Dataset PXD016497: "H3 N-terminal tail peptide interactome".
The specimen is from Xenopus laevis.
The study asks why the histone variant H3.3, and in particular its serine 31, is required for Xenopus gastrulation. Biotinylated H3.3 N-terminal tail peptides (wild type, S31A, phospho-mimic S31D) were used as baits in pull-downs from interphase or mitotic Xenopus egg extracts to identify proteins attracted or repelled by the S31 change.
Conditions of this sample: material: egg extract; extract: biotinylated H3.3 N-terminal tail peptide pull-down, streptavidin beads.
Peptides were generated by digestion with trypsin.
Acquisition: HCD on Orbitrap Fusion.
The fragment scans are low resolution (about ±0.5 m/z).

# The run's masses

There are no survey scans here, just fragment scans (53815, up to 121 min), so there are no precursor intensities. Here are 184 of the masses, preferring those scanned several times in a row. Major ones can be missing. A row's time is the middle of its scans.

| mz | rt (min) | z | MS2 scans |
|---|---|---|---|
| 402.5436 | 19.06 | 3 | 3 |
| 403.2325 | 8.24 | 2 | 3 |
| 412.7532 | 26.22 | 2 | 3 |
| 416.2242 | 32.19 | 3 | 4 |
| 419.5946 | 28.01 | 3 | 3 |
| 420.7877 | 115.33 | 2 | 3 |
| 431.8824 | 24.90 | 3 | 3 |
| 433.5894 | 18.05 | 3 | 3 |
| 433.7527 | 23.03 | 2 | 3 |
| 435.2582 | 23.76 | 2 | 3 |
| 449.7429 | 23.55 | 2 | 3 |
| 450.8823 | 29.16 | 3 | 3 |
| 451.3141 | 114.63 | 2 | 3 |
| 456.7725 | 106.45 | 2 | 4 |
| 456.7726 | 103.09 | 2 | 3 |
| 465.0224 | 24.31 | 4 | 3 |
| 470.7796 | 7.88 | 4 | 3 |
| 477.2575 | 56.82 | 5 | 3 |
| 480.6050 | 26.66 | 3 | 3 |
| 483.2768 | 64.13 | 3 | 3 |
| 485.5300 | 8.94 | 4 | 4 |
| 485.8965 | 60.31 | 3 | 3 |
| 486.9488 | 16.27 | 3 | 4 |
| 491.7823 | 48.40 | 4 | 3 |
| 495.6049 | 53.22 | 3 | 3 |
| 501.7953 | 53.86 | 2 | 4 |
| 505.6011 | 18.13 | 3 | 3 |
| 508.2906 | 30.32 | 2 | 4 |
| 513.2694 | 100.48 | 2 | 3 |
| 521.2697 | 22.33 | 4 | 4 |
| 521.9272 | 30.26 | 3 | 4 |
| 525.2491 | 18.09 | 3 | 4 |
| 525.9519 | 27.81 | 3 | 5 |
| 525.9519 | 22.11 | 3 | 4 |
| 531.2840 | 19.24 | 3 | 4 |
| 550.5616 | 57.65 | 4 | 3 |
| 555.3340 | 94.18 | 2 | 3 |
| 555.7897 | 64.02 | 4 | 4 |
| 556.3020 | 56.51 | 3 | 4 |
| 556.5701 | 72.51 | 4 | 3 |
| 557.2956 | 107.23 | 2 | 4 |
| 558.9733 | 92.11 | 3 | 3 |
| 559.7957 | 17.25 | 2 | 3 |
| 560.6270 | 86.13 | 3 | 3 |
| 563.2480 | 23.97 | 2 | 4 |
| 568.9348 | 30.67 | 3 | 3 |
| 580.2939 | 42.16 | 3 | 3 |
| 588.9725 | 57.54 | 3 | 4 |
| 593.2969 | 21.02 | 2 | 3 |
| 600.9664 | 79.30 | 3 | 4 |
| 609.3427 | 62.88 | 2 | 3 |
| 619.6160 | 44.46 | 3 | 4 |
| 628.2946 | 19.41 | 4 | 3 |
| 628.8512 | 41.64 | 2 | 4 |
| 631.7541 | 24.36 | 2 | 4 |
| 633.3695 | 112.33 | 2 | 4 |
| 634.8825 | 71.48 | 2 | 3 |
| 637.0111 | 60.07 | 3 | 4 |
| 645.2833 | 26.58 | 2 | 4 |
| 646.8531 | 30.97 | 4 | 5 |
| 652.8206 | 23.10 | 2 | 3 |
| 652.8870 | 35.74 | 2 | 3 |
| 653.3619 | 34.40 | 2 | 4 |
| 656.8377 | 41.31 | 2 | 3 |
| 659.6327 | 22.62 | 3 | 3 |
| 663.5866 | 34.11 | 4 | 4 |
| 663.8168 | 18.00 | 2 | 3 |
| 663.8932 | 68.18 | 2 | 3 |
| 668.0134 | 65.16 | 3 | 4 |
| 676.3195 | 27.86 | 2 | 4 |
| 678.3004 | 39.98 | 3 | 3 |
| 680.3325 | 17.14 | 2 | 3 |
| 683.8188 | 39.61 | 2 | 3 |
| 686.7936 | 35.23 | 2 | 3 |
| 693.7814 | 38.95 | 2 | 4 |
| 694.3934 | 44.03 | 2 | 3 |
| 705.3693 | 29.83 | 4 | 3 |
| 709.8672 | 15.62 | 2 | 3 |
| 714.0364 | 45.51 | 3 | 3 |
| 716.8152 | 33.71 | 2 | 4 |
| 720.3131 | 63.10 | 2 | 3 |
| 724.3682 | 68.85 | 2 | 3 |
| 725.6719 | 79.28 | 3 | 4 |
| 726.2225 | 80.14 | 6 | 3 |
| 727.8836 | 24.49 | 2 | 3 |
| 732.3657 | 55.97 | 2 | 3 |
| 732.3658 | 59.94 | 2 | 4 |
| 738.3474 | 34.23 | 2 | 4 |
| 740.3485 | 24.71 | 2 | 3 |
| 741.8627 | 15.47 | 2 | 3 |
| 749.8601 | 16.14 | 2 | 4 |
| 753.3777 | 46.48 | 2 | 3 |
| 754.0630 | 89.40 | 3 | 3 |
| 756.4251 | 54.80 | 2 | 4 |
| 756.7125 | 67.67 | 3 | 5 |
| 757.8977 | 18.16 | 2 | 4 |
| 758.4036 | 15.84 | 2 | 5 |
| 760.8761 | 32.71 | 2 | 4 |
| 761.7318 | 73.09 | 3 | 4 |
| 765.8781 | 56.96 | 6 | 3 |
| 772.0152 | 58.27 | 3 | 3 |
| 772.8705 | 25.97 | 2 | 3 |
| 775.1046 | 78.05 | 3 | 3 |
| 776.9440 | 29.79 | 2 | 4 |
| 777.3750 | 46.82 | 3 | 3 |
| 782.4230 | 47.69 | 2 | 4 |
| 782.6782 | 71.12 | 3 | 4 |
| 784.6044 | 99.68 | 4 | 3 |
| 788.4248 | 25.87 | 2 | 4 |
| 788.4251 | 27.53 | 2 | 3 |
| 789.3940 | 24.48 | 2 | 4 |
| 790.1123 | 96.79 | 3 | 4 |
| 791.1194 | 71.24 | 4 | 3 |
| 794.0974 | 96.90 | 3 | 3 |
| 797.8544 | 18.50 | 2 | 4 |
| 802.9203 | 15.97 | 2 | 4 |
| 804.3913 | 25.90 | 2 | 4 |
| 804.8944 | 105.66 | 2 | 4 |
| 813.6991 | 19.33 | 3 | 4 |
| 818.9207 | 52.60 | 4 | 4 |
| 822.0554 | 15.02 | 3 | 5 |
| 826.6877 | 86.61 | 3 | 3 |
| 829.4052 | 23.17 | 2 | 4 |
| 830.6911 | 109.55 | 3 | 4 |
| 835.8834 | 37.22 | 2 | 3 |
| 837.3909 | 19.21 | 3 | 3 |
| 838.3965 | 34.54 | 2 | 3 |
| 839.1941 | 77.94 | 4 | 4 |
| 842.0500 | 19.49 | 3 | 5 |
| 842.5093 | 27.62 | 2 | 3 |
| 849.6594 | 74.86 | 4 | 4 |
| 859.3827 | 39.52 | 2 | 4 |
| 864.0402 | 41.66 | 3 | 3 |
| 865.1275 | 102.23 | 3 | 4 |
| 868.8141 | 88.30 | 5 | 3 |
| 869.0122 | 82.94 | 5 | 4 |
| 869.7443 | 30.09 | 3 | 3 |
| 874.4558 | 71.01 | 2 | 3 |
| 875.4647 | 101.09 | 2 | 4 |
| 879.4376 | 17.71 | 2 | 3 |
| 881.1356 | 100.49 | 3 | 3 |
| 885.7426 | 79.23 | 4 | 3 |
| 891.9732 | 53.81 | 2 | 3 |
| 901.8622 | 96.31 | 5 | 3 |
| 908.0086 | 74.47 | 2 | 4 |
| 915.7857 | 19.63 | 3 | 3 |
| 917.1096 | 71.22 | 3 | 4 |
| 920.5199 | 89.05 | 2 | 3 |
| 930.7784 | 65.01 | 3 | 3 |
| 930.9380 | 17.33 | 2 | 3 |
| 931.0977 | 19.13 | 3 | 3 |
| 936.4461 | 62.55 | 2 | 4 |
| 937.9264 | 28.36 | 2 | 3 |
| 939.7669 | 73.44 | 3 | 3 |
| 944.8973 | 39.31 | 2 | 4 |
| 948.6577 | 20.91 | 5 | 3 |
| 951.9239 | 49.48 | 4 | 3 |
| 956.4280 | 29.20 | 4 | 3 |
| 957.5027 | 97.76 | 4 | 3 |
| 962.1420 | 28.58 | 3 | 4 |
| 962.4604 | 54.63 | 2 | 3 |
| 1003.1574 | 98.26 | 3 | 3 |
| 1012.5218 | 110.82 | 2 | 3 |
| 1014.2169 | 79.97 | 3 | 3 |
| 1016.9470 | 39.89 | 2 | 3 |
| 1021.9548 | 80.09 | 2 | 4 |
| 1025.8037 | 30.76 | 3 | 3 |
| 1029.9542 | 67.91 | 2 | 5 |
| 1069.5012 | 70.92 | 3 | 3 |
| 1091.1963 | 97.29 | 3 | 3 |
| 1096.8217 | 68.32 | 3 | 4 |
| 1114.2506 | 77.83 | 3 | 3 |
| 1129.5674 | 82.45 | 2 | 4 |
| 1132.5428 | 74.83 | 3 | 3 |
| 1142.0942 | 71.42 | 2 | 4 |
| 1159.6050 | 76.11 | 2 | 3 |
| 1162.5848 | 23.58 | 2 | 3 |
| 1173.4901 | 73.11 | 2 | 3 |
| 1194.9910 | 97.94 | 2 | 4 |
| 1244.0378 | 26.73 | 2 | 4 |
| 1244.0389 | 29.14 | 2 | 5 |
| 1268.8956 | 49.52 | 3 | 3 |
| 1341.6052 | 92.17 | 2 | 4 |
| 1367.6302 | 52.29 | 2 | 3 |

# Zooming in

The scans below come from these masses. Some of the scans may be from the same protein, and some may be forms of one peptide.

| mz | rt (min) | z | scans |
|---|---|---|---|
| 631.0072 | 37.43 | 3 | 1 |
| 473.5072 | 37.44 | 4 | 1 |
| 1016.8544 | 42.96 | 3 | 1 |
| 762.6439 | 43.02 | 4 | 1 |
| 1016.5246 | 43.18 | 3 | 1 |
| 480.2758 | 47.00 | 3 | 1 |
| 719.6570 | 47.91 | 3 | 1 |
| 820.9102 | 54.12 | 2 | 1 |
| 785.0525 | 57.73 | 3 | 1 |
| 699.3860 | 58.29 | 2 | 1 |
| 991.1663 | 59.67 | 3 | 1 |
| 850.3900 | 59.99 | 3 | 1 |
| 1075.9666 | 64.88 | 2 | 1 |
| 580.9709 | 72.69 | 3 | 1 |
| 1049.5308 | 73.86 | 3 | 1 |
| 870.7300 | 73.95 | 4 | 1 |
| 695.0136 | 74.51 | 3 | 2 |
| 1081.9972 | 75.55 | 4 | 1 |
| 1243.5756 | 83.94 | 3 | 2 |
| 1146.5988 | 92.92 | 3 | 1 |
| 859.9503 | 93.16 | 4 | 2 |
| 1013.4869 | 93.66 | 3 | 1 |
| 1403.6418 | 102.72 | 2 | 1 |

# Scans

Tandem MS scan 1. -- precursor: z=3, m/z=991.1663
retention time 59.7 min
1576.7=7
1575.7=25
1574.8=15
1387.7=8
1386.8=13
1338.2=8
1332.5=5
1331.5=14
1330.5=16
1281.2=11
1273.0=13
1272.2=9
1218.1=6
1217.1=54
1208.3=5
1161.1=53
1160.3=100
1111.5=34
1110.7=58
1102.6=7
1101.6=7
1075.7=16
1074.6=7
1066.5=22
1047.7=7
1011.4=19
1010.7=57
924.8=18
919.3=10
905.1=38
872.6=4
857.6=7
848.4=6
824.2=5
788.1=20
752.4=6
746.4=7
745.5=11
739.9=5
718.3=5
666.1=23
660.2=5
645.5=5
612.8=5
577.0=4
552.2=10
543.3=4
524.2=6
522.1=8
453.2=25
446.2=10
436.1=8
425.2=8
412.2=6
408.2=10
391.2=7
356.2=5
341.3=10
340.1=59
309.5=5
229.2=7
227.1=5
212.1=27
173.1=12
Likeliest peptide: SLPNQIVAEPNPHPFPSVQQMQQTQR (confidence 0.90)
Ion assignments:
- 173.1: a2
- 412.2: b4
- 524.2: y8^2
- 660.2: y5
- 666.1: y11^2
- 752.4: b7
- 788.1: y13^2
- 905.1: y15^2
- 919.3: y7
- 924.8: y24^3
- 1010.7: y17^2
- 1047.7: y8
- 1101.6: y19-18^2
- 1110.7: y19^2
- 1160.3: y20^2
- 1217.1: y21^2
- 1330.5: y11
- 1331.5: y11+i
- 1574.8: y13

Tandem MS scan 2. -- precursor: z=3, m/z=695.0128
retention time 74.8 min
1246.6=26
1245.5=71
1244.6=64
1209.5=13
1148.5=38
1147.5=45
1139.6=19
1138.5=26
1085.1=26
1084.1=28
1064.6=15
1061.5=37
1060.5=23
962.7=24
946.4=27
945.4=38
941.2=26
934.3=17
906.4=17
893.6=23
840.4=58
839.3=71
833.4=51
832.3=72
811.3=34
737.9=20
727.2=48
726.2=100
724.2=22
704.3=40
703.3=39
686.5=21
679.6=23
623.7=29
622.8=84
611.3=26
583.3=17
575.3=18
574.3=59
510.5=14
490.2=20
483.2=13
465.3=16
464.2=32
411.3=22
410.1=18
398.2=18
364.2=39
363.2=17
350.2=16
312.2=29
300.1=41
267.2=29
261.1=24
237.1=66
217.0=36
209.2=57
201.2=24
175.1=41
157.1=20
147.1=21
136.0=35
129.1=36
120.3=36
Likeliest peptide: HVINFDLPSDIEEYVHR (confidence 0.99)
Ion assignments:
- 136.0: imm. Y
- 157.1: y1-18 or y2^2
- 175.1: y1
- 209.2: a2
- 237.1: b2
- 312.2: y2
- 350.2: b3
- 364.2: b6^2
- 411.3: y3
- 464.2: b4
- 574.3: y4
- 575.3: y4+i
- 583.3: a5
- 611.3: b5
- 622.8: y10^2
- 679.6: y11^2
- 703.3: y5
- 726.2: b6
- 727.2: b6+i
- 832.3: y6
- 839.3: b7
- 945.4: y7
- 946.4: y7+i
- 1060.5: y8
- 1138.5: b10
- 1139.6: b10+i
- 1147.5: y9
- 1148.5: y9+i
- 1244.6: y10

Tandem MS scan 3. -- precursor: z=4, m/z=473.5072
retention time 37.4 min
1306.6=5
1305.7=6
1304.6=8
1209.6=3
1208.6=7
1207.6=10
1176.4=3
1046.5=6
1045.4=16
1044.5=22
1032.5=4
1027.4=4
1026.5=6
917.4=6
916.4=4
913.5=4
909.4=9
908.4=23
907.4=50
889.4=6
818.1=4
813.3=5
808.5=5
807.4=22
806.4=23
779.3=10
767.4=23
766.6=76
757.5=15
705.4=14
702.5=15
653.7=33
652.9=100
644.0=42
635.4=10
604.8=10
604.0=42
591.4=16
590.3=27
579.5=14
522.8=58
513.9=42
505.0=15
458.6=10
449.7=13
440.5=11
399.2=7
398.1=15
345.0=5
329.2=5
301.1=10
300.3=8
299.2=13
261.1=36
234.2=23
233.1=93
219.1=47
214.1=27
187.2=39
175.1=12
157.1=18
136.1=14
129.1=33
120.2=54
Likeliest peptide: IFVGGLPYHTTDSSLRK (confidence 0.99)
Ion assignments:
- 120.2: imm. F
- 129.1: y1-18
- 136.1: imm. Y
- 233.1: a2
- 261.1: b2
- 513.9: y9-18^2
- 522.8: y9^2
- 590.3: y5
- 644.0: y11-18^2
- 652.9: y11^2
- 705.4: y6
- 757.5: y14-18^2
- 766.6: y14^2
- 806.4: y7
- 907.4: y8
- 908.4: y8+i
- 1026.5: y9-18
- 1027.4: y9-18+i
- 1044.5: y9
- 1045.4: y9+i
- 1207.6: y10
- 1208.6: y10+i
- 1304.6: y11
- 1305.7: y11+i

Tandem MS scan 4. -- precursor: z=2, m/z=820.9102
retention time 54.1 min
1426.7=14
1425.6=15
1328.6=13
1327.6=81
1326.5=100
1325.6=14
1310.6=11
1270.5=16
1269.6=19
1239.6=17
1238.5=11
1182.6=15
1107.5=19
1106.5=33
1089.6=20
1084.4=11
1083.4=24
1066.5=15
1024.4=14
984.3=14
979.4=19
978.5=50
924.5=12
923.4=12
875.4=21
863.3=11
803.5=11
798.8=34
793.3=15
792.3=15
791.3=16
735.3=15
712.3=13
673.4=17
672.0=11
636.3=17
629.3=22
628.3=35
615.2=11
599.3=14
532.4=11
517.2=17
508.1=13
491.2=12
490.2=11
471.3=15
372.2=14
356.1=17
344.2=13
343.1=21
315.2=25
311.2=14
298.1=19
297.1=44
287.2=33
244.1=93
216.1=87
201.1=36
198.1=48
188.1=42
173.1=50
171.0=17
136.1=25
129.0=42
Likeliest peptide: NTVGYQCYLQQVPK (confidence 0.99)
Ion assignments:
- 129.0: y1-18
- 136.1: imm. Y
- 188.1: a2
- 198.1: b2-18
- 216.1: b2
- 244.1: y2
- 287.2: a3
- 297.1: b3-18
- 315.2: b3
- 343.1: y3
- 372.2: b4
- 471.3: y4
- 517.2: b5-18
- 599.3: y5
- 712.3: y6
- 875.4: y7
- 978.5: y8
- 979.4: y8+i
- 1024.4: b9-18
- 1106.5: y9
- 1107.5: y9+i
- 1269.6: y10
- 1270.5: y10+i
- 1326.5: y11
- 1327.6: y11+i
- 1425.6: y12
- 1426.7: y12+i

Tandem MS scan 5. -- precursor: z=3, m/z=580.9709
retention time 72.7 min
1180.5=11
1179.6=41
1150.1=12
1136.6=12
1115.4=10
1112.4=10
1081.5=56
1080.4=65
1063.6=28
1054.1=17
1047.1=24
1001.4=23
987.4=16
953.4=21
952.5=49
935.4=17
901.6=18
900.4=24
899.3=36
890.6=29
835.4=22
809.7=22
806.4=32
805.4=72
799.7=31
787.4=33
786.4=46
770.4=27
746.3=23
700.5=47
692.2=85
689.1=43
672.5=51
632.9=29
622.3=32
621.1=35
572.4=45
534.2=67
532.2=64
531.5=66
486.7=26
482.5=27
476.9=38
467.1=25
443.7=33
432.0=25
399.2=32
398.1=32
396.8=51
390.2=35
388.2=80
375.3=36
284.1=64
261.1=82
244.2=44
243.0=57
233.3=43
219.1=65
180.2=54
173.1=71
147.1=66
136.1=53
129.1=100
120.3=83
Likeliest peptide: ATELFVQFLASHSYK (confidence 0.99)
Ion assignments:
- 120.3: imm. F
- 129.1: y1-18
- 136.1: imm. Y
- 147.1: y1
- 173.1: b2
- 284.1: b3-18
- 476.9: y8^2
- 534.2: y4
- 621.1: y5
- 692.2: y6
- 805.4: y7
- 806.4: y7+i
- 835.4: y14^2
- 952.5: y8
- 953.4: y8+i
- 1080.4: y9
- 1081.5: y9+i
- 1179.6: y10
- 1180.5: y10+i

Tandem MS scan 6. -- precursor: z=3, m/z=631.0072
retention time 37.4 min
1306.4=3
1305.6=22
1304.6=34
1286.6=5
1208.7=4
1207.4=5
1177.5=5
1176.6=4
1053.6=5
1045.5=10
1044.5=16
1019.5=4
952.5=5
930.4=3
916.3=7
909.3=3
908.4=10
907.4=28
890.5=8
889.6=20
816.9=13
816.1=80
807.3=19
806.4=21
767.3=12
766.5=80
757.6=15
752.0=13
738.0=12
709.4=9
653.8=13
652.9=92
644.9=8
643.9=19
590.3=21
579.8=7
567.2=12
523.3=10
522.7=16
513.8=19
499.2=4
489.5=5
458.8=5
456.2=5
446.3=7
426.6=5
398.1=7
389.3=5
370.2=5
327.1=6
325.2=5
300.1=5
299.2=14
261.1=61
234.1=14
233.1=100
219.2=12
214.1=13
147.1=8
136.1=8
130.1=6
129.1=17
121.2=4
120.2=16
The same neutral mass as scan 3, at another charge and at about the same time. Recurring here: scan 3's y7, y8, y9, y9^2, y10, y11, y11^2 and y14^2.
Likeliest peptide: IFVGGLPYHTTDSSLRK (confidence 0.99)
Ion assignments:
- 120.2: imm. F
- 129.1: y1-18
- 136.1: imm. Y
- 147.1: y1
- 233.1: a2
- 261.1: b2
- 389.3: a4
- 398.1: y3-18
- 446.3: a5
- 456.2: b5-18
- 513.8: y9-18^2
- 522.7: y9^2
- 590.3: y5
- 643.9: y11-18^2
- 652.9: y11^2
- 709.4: y12^2
- 738.0: y13^2
- 757.6: y14-18^2
- 766.5: y14^2
- 806.4: y7
- 816.1: y15^2
- 889.6: y16^2
- 907.4: y8
- 908.4: y8+i
- 1044.5: y9
- 1045.5: y9+i
- 1207.4: y10
- 1286.6: y11-18
- 1304.6: y11
- 1305.6: y11+i

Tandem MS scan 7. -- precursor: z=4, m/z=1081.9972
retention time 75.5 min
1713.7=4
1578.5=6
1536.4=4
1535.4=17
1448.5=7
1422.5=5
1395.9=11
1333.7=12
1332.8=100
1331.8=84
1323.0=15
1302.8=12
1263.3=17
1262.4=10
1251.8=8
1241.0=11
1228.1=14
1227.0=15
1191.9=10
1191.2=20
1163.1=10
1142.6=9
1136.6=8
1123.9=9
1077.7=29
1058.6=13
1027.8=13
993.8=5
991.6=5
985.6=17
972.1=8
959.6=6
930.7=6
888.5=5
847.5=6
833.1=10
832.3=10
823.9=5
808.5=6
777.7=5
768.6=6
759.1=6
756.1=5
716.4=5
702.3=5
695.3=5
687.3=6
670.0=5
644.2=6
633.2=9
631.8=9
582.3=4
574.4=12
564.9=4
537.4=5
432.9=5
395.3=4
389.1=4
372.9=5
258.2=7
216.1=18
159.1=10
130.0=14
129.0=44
Likeliest peptide: WSDERNDEDDWSKPLAPNDRVEQELFSGSNTGINFEK (confidence 0.90)
Ion assignments:
- 129.0: y1-18
- 159.1: imm. W
- 258.2: y2-18
- 389.1: b3
- 537.4: y4
- 574.4: b9^2
- 631.8: b10^2
- 768.6: b12^2
- 808.5: y7
- 832.3: b13^2
- 991.6: y9-18
- 1027.8: y18^2
- 1058.6: b26^3
- 1077.7: p-18^4
- 1142.6: y20^2
- 1191.2: y21^2
- 1227.0: y22^2
- 1262.4: b10
- 1323.0: y24-18^2 or y24-17^2
- 1331.8: y24^2
- 1395.9: y25^2
- 1448.5: b11
- 1535.4: b12
- 1536.4: b12+i

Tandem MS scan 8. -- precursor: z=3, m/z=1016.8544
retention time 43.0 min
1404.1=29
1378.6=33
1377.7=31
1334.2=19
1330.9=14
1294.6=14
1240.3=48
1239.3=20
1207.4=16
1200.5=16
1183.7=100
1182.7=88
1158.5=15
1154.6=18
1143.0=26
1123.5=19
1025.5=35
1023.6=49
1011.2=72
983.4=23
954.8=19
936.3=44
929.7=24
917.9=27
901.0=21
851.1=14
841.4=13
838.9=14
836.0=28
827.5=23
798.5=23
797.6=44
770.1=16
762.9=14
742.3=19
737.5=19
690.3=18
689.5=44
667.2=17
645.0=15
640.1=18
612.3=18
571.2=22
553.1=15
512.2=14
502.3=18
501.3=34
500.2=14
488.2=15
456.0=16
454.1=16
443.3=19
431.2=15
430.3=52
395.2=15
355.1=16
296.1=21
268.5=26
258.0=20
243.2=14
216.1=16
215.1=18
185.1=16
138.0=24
Likeliest peptide: ELAEQLGLSTGDKEKAPGAEPEPAQAPVSK via the M+1 peak (confidence 0.90)
Ion assignments:
- 215.1: a2
- 243.2: b2
- 296.1: b3-18
- 430.3: y4
- 431.2: y4+i
- 443.3: b4
- 501.3: y5
- 571.2: b5
- 689.5: y14^2
- 797.6: y8
- 798.5: y8+i
- 836.0: b16^2
- 917.9: y18^2
- 1023.6: y10
- 1182.7: y24^2
- 1239.3: y25^2
- 1377.7: y14
- 1378.6: y14+i

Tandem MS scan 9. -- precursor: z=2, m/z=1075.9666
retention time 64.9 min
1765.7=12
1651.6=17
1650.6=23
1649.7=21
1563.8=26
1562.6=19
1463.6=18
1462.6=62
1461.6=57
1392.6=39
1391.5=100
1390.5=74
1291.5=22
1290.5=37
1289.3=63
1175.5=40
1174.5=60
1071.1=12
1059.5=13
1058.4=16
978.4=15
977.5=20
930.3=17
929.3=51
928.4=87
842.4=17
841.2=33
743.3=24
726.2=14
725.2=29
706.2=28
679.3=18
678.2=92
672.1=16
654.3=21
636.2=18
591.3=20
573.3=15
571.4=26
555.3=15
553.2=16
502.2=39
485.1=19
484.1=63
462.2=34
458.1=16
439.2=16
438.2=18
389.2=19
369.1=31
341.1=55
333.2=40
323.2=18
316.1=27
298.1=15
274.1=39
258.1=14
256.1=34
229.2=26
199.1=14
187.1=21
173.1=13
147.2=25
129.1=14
Likeliest peptide: EGSLDSTATDVFSYSEEGEK (confidence 0.99)
Ion assignments:
- 129.1: y1-18
- 147.2: y1
- 187.1: b2
- 256.1: b3-18
- 258.1: y2-18
- 274.1: b3
- 316.1: y3-17
- 333.2: y3
- 369.1: b4-18
- 462.2: y4
- 502.2: b5
- 571.4: b6-18
- 573.3: y5-18
- 591.3: y5
- 672.1: b7-18
- 678.2: y6
- 679.3: y6+i
- 743.3: b8-18
- 841.2: y7
- 928.4: y8
- 929.3: y8+i
- 977.5: b10
- 978.4: b10+i
- 1058.4: b11-18 or y9-17
- 1174.5: y10
- 1175.5: y10+i
- 1289.3: y11
- 1390.5: y12
- 1461.6: y13
- 1462.6: y13+i
- 1562.6: y14
- 1649.7: y15
- 1650.6: y15+i

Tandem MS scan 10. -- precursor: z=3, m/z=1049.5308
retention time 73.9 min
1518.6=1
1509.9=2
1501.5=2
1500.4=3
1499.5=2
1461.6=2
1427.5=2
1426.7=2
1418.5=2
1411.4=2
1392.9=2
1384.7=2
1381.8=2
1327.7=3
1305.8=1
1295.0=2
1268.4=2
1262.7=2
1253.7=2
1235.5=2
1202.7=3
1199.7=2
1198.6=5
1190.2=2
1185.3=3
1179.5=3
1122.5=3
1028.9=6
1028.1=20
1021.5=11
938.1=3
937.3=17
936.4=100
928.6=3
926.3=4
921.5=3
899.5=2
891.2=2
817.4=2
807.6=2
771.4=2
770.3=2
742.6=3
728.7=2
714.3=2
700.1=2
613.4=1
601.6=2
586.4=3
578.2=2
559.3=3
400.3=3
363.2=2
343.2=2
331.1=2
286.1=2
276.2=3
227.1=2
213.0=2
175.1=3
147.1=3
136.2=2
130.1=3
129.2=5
Likeliest peptide: unknown

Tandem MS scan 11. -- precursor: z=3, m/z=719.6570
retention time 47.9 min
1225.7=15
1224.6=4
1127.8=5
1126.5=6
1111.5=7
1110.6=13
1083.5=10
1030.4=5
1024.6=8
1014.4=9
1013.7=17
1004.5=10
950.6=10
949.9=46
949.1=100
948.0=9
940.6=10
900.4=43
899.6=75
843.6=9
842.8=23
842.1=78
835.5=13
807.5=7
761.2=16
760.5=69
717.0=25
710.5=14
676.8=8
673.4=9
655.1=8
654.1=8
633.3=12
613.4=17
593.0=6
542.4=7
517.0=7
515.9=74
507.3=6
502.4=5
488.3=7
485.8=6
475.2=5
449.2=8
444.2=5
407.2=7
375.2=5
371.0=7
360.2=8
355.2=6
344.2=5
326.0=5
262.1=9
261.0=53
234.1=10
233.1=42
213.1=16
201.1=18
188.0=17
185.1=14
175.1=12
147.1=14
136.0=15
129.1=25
Likeliest peptide: MEVDYSSTVDQRLPECER (confidence 0.99)
Ion assignments:
- 136.0: imm. Y
- 175.1: y1
- 233.1: a2
- 261.0: b2
- 360.2: b3
- 407.2: y3
- 475.2: b4
- 515.9: y8^2
- 633.3: y5
- 673.4: y11^2
- 717.0: y12^2
- 760.5: y13^2
- 842.1: y14^2
- 899.6: y15^2
- 949.1: y16^2
- 1004.5: y17-18^2
- 1013.7: y17^2
- 1030.4: y8

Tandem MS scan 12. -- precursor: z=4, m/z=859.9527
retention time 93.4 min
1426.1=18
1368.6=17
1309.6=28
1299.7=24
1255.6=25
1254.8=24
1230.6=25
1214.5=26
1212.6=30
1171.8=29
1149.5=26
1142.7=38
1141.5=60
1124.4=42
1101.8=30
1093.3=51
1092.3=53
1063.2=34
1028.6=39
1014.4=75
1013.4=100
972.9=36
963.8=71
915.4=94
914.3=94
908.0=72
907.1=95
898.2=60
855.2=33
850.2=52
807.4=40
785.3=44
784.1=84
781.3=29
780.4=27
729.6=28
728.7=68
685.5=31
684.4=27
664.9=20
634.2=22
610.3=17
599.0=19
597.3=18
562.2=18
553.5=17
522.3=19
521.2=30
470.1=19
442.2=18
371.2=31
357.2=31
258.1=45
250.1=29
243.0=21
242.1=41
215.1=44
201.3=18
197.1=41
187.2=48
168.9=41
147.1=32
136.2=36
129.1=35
Likeliest peptide: TLAAIKEQSGDVKEAASILQELQVETYGSMVK (confidence 0.99)
Ion assignments:
- 129.1: y1-18
- 136.2: imm. Y
- 147.1: y1
- 187.2: a2
- 197.1: b2-18
- 215.1: b2
- 258.1: a3
- 357.2: b4
- 442.2: a5
- 470.1: b5
- 521.2: y5
- 684.4: y6
- 685.5: b20^3
- 728.7: b21^3
- 907.1: b18^2
- 914.3: y8
- 963.8: b19^2
- 972.9: b27^3
- 1013.4: y9
- 1014.4: y9+i
- 1092.3: b21^2
- 1141.5: y10
- 1142.7: y10+i
- 1212.6: b23^2
- 1254.8: y11

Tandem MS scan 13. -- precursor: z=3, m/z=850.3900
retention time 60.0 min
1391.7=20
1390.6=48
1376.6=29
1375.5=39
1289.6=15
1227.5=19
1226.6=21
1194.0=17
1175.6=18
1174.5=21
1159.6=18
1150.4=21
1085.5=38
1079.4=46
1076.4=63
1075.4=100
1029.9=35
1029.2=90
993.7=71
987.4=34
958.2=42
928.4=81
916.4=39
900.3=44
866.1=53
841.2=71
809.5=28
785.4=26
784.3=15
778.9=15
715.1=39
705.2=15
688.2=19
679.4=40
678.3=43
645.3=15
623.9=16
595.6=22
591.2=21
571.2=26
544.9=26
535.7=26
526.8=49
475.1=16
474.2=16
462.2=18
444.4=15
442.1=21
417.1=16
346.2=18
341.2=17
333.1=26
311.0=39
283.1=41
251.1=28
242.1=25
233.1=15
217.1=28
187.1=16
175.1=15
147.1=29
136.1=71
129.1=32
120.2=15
Against scan 9, this peptide measures about 398.23 Da heavier. Recurring here: scan 9's y4, y5, y6, y7, y8, y10, y11 and y12. Shifted by that mass: scan 9's b5 to 900.3 (b8 here), b10 to 1375.5 (b13 here).
Likeliest peptide: ELREGSLDSTATDVFSYSEEGEK (confidence 0.99)
Ion assignments:
- 120.2: imm. F
- 129.1: y1-18
- 136.1: imm. Y
- 147.1: y1
- 333.1: y3
- 462.2: y4
- 544.9: b10^2
- 571.2: b11-18^2
- 591.2: y5
- 645.3: y11^2
- 678.3: y6
- 688.2: b13^2
- 785.4: b7
- 841.2: y7
- 900.3: b8
- 928.4: y8
- 987.4: b9
- 1075.4: y9
- 1076.4: y9+i
- 1159.6: b11
- 1174.5: y10
- 1175.6: y10+i
- 1289.6: y11
- 1375.5: b13
- 1376.6: b13+i
- 1390.6: y12
- 1391.7: y12+i

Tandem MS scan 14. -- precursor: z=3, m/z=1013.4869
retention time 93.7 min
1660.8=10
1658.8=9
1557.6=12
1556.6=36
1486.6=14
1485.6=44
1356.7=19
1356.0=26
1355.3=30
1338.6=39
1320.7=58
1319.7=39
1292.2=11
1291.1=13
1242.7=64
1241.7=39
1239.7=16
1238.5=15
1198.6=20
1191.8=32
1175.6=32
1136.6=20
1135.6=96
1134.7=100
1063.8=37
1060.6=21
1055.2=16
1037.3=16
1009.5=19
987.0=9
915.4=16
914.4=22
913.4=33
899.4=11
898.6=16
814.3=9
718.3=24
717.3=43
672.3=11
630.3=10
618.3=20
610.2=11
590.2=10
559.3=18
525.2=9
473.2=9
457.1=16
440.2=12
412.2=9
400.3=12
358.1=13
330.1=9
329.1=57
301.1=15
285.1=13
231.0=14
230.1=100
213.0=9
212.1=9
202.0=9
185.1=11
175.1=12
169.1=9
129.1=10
Likeliest peptide: DNVAGVTLPVFEHYQEGGDSYELTGLAR via the M+1 peak (confidence 0.90)
Ion assignments:
- 175.1: y1
- 202.0: a2
- 212.1: b2-18
- 213.0: b2-17
- 230.1: b2
- 301.1: a3
- 329.1: b3
- 400.3: b4
- 440.2: b5-17
- 457.1: b5
- 630.3: y6
- 898.6: y16^2
- 1009.5: y9
- 1134.7: y20^2
- 1238.5: y12
- 1241.7: y22^2
- 1242.7: b12
- 1291.1: y23^2
- 1319.7: y24^2
- 1355.3: y25^2
- 1658.8: y15

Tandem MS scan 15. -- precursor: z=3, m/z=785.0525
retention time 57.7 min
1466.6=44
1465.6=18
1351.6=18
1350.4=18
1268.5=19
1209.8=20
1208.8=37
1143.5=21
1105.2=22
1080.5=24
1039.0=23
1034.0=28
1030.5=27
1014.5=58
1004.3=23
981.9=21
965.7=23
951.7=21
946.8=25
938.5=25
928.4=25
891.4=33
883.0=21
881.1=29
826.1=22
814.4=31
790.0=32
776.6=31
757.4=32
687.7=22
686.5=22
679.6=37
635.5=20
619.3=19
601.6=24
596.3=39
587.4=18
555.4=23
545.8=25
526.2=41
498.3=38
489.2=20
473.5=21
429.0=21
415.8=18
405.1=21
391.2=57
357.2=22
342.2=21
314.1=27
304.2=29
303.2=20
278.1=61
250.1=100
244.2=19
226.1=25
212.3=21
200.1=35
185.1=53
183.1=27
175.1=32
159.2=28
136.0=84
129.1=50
Likeliest peptide: NYIAQNAIDAAENGEFTEVKR (confidence 0.99)
Ion assignments:
- 136.0: imm. Y
- 175.1: y1
- 250.1: a2
- 278.1: b2
- 303.2: y2
- 391.2: b3
- 757.4: b7-18
- 790.0: y14^2
- 946.8: y17^2
- 965.7: y8
- 981.9: y18^2
- 1039.0: y19^2
- 1208.8: y10
- 1209.8: y10+i
- 1465.6: y13

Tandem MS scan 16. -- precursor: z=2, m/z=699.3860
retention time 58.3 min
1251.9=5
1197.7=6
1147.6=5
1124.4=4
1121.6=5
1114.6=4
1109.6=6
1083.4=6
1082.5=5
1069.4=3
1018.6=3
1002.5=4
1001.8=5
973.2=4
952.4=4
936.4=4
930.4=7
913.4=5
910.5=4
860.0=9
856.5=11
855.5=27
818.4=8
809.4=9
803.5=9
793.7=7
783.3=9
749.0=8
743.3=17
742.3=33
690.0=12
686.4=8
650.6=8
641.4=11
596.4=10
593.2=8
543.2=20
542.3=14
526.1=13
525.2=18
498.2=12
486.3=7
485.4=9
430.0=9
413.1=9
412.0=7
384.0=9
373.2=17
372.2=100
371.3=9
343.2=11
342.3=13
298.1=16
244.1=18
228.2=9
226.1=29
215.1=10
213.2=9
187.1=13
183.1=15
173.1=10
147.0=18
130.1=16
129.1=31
Likeliest peptide: EADNLITVGIPQK (confidence 0.99)
Ion assignments:
- 129.1: y1-18
- 147.0: y1
- 173.1: a2
- 183.1: b2-18
- 298.1: b3-18
- 372.2: y3
- 373.2: y3+i
- 412.0: b4-18
- 413.1: b4-17
- 430.0: b4
- 485.4: y4
- 525.2: b5-18
- 542.3: y5
- 543.2: b5
- 641.4: y6
- 742.3: y7
- 743.3: y7+i
- 855.5: y8
- 856.5: y8+i
- 913.4: b9
- 1197.7: y11

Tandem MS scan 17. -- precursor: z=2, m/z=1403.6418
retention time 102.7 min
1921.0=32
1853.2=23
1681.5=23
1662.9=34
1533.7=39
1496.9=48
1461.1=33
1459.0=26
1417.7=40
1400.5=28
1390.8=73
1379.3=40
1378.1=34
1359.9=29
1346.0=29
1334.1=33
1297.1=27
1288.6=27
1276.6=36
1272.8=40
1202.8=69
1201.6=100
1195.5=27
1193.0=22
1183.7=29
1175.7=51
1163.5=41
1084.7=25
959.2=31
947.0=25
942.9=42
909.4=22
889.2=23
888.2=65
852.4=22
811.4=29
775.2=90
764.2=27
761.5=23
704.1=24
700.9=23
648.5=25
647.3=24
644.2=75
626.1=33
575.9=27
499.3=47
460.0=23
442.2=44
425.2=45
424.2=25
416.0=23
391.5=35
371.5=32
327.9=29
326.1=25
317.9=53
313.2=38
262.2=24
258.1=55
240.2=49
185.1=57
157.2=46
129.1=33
Likeliest peptide: AIEQSDMLQEEDESPRSVLEEMGLA (confidence 0.90)
Ion assignments:
- 157.2: a2
- 185.1: b2
- 424.2: b4-18
- 425.2: b4-17
- 442.2: b4
- 644.2: b6
- 775.2: b7
- 1201.6: y11
- 1202.8: y11+i
- 1288.6: y12
- 1417.7: y13

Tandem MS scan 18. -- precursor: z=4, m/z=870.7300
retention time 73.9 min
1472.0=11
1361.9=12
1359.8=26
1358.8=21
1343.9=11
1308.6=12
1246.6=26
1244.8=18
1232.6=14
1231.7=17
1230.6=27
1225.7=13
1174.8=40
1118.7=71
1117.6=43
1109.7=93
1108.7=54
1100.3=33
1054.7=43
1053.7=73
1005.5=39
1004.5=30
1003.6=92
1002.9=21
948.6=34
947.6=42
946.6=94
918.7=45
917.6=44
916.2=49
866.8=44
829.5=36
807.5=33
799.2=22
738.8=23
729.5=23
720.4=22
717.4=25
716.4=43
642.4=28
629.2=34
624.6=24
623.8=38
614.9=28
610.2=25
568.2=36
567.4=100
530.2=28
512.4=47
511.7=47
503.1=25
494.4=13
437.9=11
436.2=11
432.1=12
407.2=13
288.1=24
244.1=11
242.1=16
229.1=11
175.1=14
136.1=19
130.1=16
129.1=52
Likeliest peptide: LKELHVGNNQIQTLGPEHLQNLSSLSVLELR (confidence 0.99)
Ion assignments:
- 175.1: y1
- 242.1: b2
- 288.1: y2
- 530.2: y4
- 567.4: b10^2
- 623.8: b11^2
- 629.2: y5
- 716.4: y6
- 717.4: y6+i
- 720.4: b6
- 738.8: b13^2
- 829.5: y7
- 946.6: y17^2
- 1002.9: y18^2
- 1003.6: y9
- 1004.5: y9+i
- 1005.5: b9
- 1053.7: y19^2
- 1117.6: y20^2
- 1230.6: y11
- 1231.7: y11+i
- 1246.6: b11
- 1358.8: y12
- 1472.0: y13

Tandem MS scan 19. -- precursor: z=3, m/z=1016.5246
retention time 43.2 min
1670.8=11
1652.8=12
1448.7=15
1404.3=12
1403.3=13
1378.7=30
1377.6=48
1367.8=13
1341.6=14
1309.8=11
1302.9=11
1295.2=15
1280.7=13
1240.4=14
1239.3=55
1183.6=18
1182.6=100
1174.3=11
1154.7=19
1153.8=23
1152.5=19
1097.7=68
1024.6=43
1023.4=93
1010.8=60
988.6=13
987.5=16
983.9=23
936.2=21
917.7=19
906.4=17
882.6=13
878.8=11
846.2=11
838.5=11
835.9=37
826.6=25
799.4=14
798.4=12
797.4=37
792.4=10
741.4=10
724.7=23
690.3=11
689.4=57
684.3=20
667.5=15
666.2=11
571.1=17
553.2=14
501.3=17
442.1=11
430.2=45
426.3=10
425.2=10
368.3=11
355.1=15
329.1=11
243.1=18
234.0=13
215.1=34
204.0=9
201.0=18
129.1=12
Likeliest peptide: ELAEQLGLSTGDKEKAPGAEPEPAQAPVSK (confidence 0.99)
Ion assignments:
- 129.1: y1-18
- 215.1: a2
- 234.0: y2
- 243.1: b2
- 425.2: b4-18
- 430.2: y4
- 501.3: y5
- 553.2: b5-18
- 571.1: b5
- 666.2: b6-18
- 684.3: b6
- 689.4: y14^2
- 724.7: y15^2
- 741.4: b7
- 797.4: y8
- 798.4: y8+i
- 835.9: b16^2
- 917.7: y18^2
- 1010.8: p-18^3
- 1023.4: y10
- 1024.6: y10+i
- 1097.7: y22^2
- 1152.5: y11
- 1182.6: y24^2
- 1239.3: y25^2
- 1280.7: y13
- 1309.8: b26^2
- 1367.8: y27^2
- 1377.6: y14
- 1378.7: y14+i
- 1403.3: y28^2
- 1448.7: y15
- 1652.8: b16-18
- 1670.8: b16

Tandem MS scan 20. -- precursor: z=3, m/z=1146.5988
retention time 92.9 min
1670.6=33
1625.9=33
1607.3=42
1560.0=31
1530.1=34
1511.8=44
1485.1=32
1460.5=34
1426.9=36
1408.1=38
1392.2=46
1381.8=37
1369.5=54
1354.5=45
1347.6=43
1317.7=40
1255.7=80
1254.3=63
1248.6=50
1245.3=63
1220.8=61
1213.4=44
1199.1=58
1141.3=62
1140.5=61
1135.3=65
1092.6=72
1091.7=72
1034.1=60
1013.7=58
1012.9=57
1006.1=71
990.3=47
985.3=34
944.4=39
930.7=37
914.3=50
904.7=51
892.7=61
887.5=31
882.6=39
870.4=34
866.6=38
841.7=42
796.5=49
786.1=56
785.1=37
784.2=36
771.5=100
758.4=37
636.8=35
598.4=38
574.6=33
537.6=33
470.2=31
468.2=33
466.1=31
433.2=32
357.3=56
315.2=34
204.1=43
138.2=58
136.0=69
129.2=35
Compared with scan 12, this peptide measures about 0.99 Da heavier. Recurring here: scan 12's b4, b5, y8 and y10.
Likeliest peptide: TLAAIKEQSGDVKEAASILQ[+0.9840]ELQVETYGSMVK (confidence 0.55) / TLAAIKEQSGDVKEAASILQELQVETYGSMVK via the M+1 peak (confidence 0.15) / TLAAIKEQSGDVKEAASILQELQ[+0.9840]VETYGSMVK (confidence 0.10)
Ion assignments for the first candidate:
- 136.0: imm. Y
- 357.3: b4
- 470.2: b5
- 598.4: b6
- 771.5: b15^2
- 785.1: y7
- 914.3: y8
- 990.3: y27^3
- 1141.3: y10
- 1213.4: b12 or b23^2
- 1248.6: y23^2
- 1485.1: y27^2
- 1625.9: y14

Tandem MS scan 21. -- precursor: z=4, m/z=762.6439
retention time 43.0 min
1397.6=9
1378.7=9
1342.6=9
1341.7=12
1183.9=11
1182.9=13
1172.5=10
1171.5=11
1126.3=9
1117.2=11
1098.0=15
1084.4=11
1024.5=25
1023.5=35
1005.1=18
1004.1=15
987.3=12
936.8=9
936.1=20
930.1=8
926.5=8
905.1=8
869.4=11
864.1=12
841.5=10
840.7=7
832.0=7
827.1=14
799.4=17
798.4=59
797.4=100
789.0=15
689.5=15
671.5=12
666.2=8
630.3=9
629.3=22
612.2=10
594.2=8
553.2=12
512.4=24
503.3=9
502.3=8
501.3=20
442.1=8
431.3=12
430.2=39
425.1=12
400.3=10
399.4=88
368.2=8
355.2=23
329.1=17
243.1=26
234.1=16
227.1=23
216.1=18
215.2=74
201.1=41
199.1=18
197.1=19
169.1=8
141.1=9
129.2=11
Same neutral mass as scan 19, at another charge and at about the same time. Shared peaks include that scan's y2, y4, y5, y8, y10, y14^2, y22^2 and y24^2.
Likeliest peptide: ELAEQLGLSTGDKEKAPGAEPEPAQAPVSK (confidence 0.99)
Ion assignments:
- 129.2: y1-18
- 215.2: a2
- 234.1: y2
- 243.1: b2
- 399.4: y8^2
- 425.1: b4-18
- 430.2: y4
- 431.3: y4+i
- 501.3: y5
- 502.3: y5+i
- 512.4: y10^2
- 553.2: b5-18
- 629.3: y6
- 630.3: y6+i
- 689.5: y14^2
- 789.0: y16^2 or y24^3
- 797.4: y8
- 798.4: y8+i
- 869.4: y26^3
- 926.5: y9
- 936.1: y28^3
- 1023.5: y10
- 1098.0: y22^2
- 1117.2: b22-18^2
- 1126.3: b22^2
- 1182.9: y24^2

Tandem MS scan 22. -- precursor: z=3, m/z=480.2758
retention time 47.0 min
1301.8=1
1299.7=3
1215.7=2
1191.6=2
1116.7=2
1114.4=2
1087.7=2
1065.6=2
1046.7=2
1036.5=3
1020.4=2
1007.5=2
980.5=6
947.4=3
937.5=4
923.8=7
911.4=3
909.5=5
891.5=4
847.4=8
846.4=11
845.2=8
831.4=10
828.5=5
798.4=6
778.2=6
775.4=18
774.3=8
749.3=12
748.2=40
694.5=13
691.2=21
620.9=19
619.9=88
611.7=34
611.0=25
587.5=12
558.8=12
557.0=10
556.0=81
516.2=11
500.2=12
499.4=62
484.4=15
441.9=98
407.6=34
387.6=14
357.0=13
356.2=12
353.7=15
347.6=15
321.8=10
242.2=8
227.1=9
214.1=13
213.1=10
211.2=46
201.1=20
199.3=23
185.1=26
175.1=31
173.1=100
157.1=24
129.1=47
Likeliest peptide: SLQLDGNPLRGIR (confidence 0.99)
Ion assignments:
- 157.1: y1-18
- 173.1: a2
- 175.1: y1
- 201.1: b2
- 356.2: y6^2
- 441.9: y8^2
- 484.4: y4-17
- 499.4: y9^2
- 556.0: y10^2
- 611.0: y11-18^2
- 619.9: y11^2
- 980.5: y9-17

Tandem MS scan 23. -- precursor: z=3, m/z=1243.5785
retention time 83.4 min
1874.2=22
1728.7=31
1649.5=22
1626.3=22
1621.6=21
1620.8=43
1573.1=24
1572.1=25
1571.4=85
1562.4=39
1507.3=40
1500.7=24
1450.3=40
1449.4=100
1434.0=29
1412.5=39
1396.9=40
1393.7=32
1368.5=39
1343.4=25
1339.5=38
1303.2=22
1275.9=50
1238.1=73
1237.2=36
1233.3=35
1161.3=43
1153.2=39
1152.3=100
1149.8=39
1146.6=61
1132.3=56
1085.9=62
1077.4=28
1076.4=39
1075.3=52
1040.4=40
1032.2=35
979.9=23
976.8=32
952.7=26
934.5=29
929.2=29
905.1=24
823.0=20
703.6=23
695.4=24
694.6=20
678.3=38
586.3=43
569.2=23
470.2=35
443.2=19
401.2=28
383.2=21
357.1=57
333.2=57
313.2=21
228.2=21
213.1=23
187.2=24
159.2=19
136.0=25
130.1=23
Likeliest peptide: WSTLVEDYGKELREGSLDSTATDVFSYSEEGEK via the M+1 peak (confidence 0.90)
Ion assignments:
- 136.0: imm. Y
- 333.2: y3
- 357.1: b3-18
- 470.2: b4-18
- 569.2: b5-18
- 678.3: y6
- 1040.4: b18^2
- 1075.3: y9
- 1076.4: y9+i
- 1152.3: y31^3
- 1237.2: p-18^3
- 1339.5: y24^2
- 1449.4: y26^2
- 1562.4: y14
- 1571.4: y28^2
- 1620.8: y29^2
- 1649.5: y15

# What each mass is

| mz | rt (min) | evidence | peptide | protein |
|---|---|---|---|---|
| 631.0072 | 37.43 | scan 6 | IFVGGLPYHTTDSSLRK | rbm24-a (or a close relative) |
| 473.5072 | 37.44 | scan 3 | IFVGGLPYHTTDSSLRK | rbm24-a (or a close relative) |
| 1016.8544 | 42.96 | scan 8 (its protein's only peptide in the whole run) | ELAEQLGLSTGDKEKAPGAEPEPAQAPVSK via the M+1 peak | eif3g-a (rests on one peptide) |
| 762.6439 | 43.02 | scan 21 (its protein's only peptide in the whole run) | ELAEQLGLSTGDKEKAPGAEPEPAQAPVSK | eif3g-a (rests on one peptide) |
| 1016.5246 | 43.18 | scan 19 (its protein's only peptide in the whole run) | ELAEQLGLSTGDKEKAPGAEPEPAQAPVSK | eif3g-a (rests on one peptide) |
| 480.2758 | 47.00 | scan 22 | SLQLDGNPLRGIR | lrrc40 |
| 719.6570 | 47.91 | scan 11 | MEVDYSSTVDQRLPECER | Psmd12 |
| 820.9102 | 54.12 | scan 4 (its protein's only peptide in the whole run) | NTVGYQCYLQQVPK | slbp2 (rests on one peptide) |
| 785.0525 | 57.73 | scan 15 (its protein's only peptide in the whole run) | NYIAQNAIDAAENGEFTEVKR | selenoo.L (rests on one peptide) |
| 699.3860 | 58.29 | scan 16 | EADNLITVGIPQK | psme1.L |
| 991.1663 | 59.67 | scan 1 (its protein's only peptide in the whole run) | SLPNQIVAEPNPHPFPSVQQMQQTQR | tbc1d5.L (rests on one peptide) |
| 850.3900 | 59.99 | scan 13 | ELREGSLDSTATDVFSYSEEGEK | Psmd12 |
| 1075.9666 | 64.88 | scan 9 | EGSLDSTATDVFSYSEEGEK | Psmd12 |
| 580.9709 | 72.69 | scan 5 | ATELFVQFLASHSYK | chrac1.S |
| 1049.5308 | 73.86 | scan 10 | unknown | - |
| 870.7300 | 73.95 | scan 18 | LKELHVGNNQIQTLGPEHLQNLSSLSVLELR | lrrc40 |
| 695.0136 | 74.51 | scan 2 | HVINFDLPSDIEEYVHR | an3 |
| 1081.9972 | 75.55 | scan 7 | WSDERNDEDDWSKPLAPNDRVEQELFSGSNTGINFEK | a variant or close relative of an3 |
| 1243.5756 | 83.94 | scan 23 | WSTLVEDYGKELREGSLDSTATDVFSYSEEGEK via the M+1 peak | Psmd12 |
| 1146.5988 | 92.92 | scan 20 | TLAAIKEQSGDVKEAASILQ[+0.9840]ELQVETYGSMVK (uncertain) | Psmd12, if the peptide is right |
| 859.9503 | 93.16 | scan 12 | TLAAIKEQSGDVKEAASILQELQVETYGSMVK | Psmd12 |
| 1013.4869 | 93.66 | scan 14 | DNVAGVTLPVFEHYQEGGDSYELTGLAR via the M+1 peak | V-type proton ATPase subunit D (A0A974C902) |
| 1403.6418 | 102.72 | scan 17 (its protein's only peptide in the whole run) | AIEQSDMLQEEDESPRSVLEEMGLA | Ap1s1 (rests on one peptide) |

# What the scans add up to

- Scans 2 and 7: 2 peptides of Putative ATP-dependent RNA helicase an3 (an3, P24346) or of its close relatives.
- Scans 9, 11, 12, 13 and 23: 5 peptides of 26S proteasome non-ATPase regulatory subunit 12 (Psmd12, Q7ZTL2). These scans cover residues 28-45, 160-191 and 329-361 of its 468 residues. Scan 20 may belong here too.
- Scans 18 and 22: 2 peptides of Leucine-rich repeat-containing protein 40 (lrrc40, Q6GPJ5). These scans cover residues 267-297 and 339-351 of its 605 residues.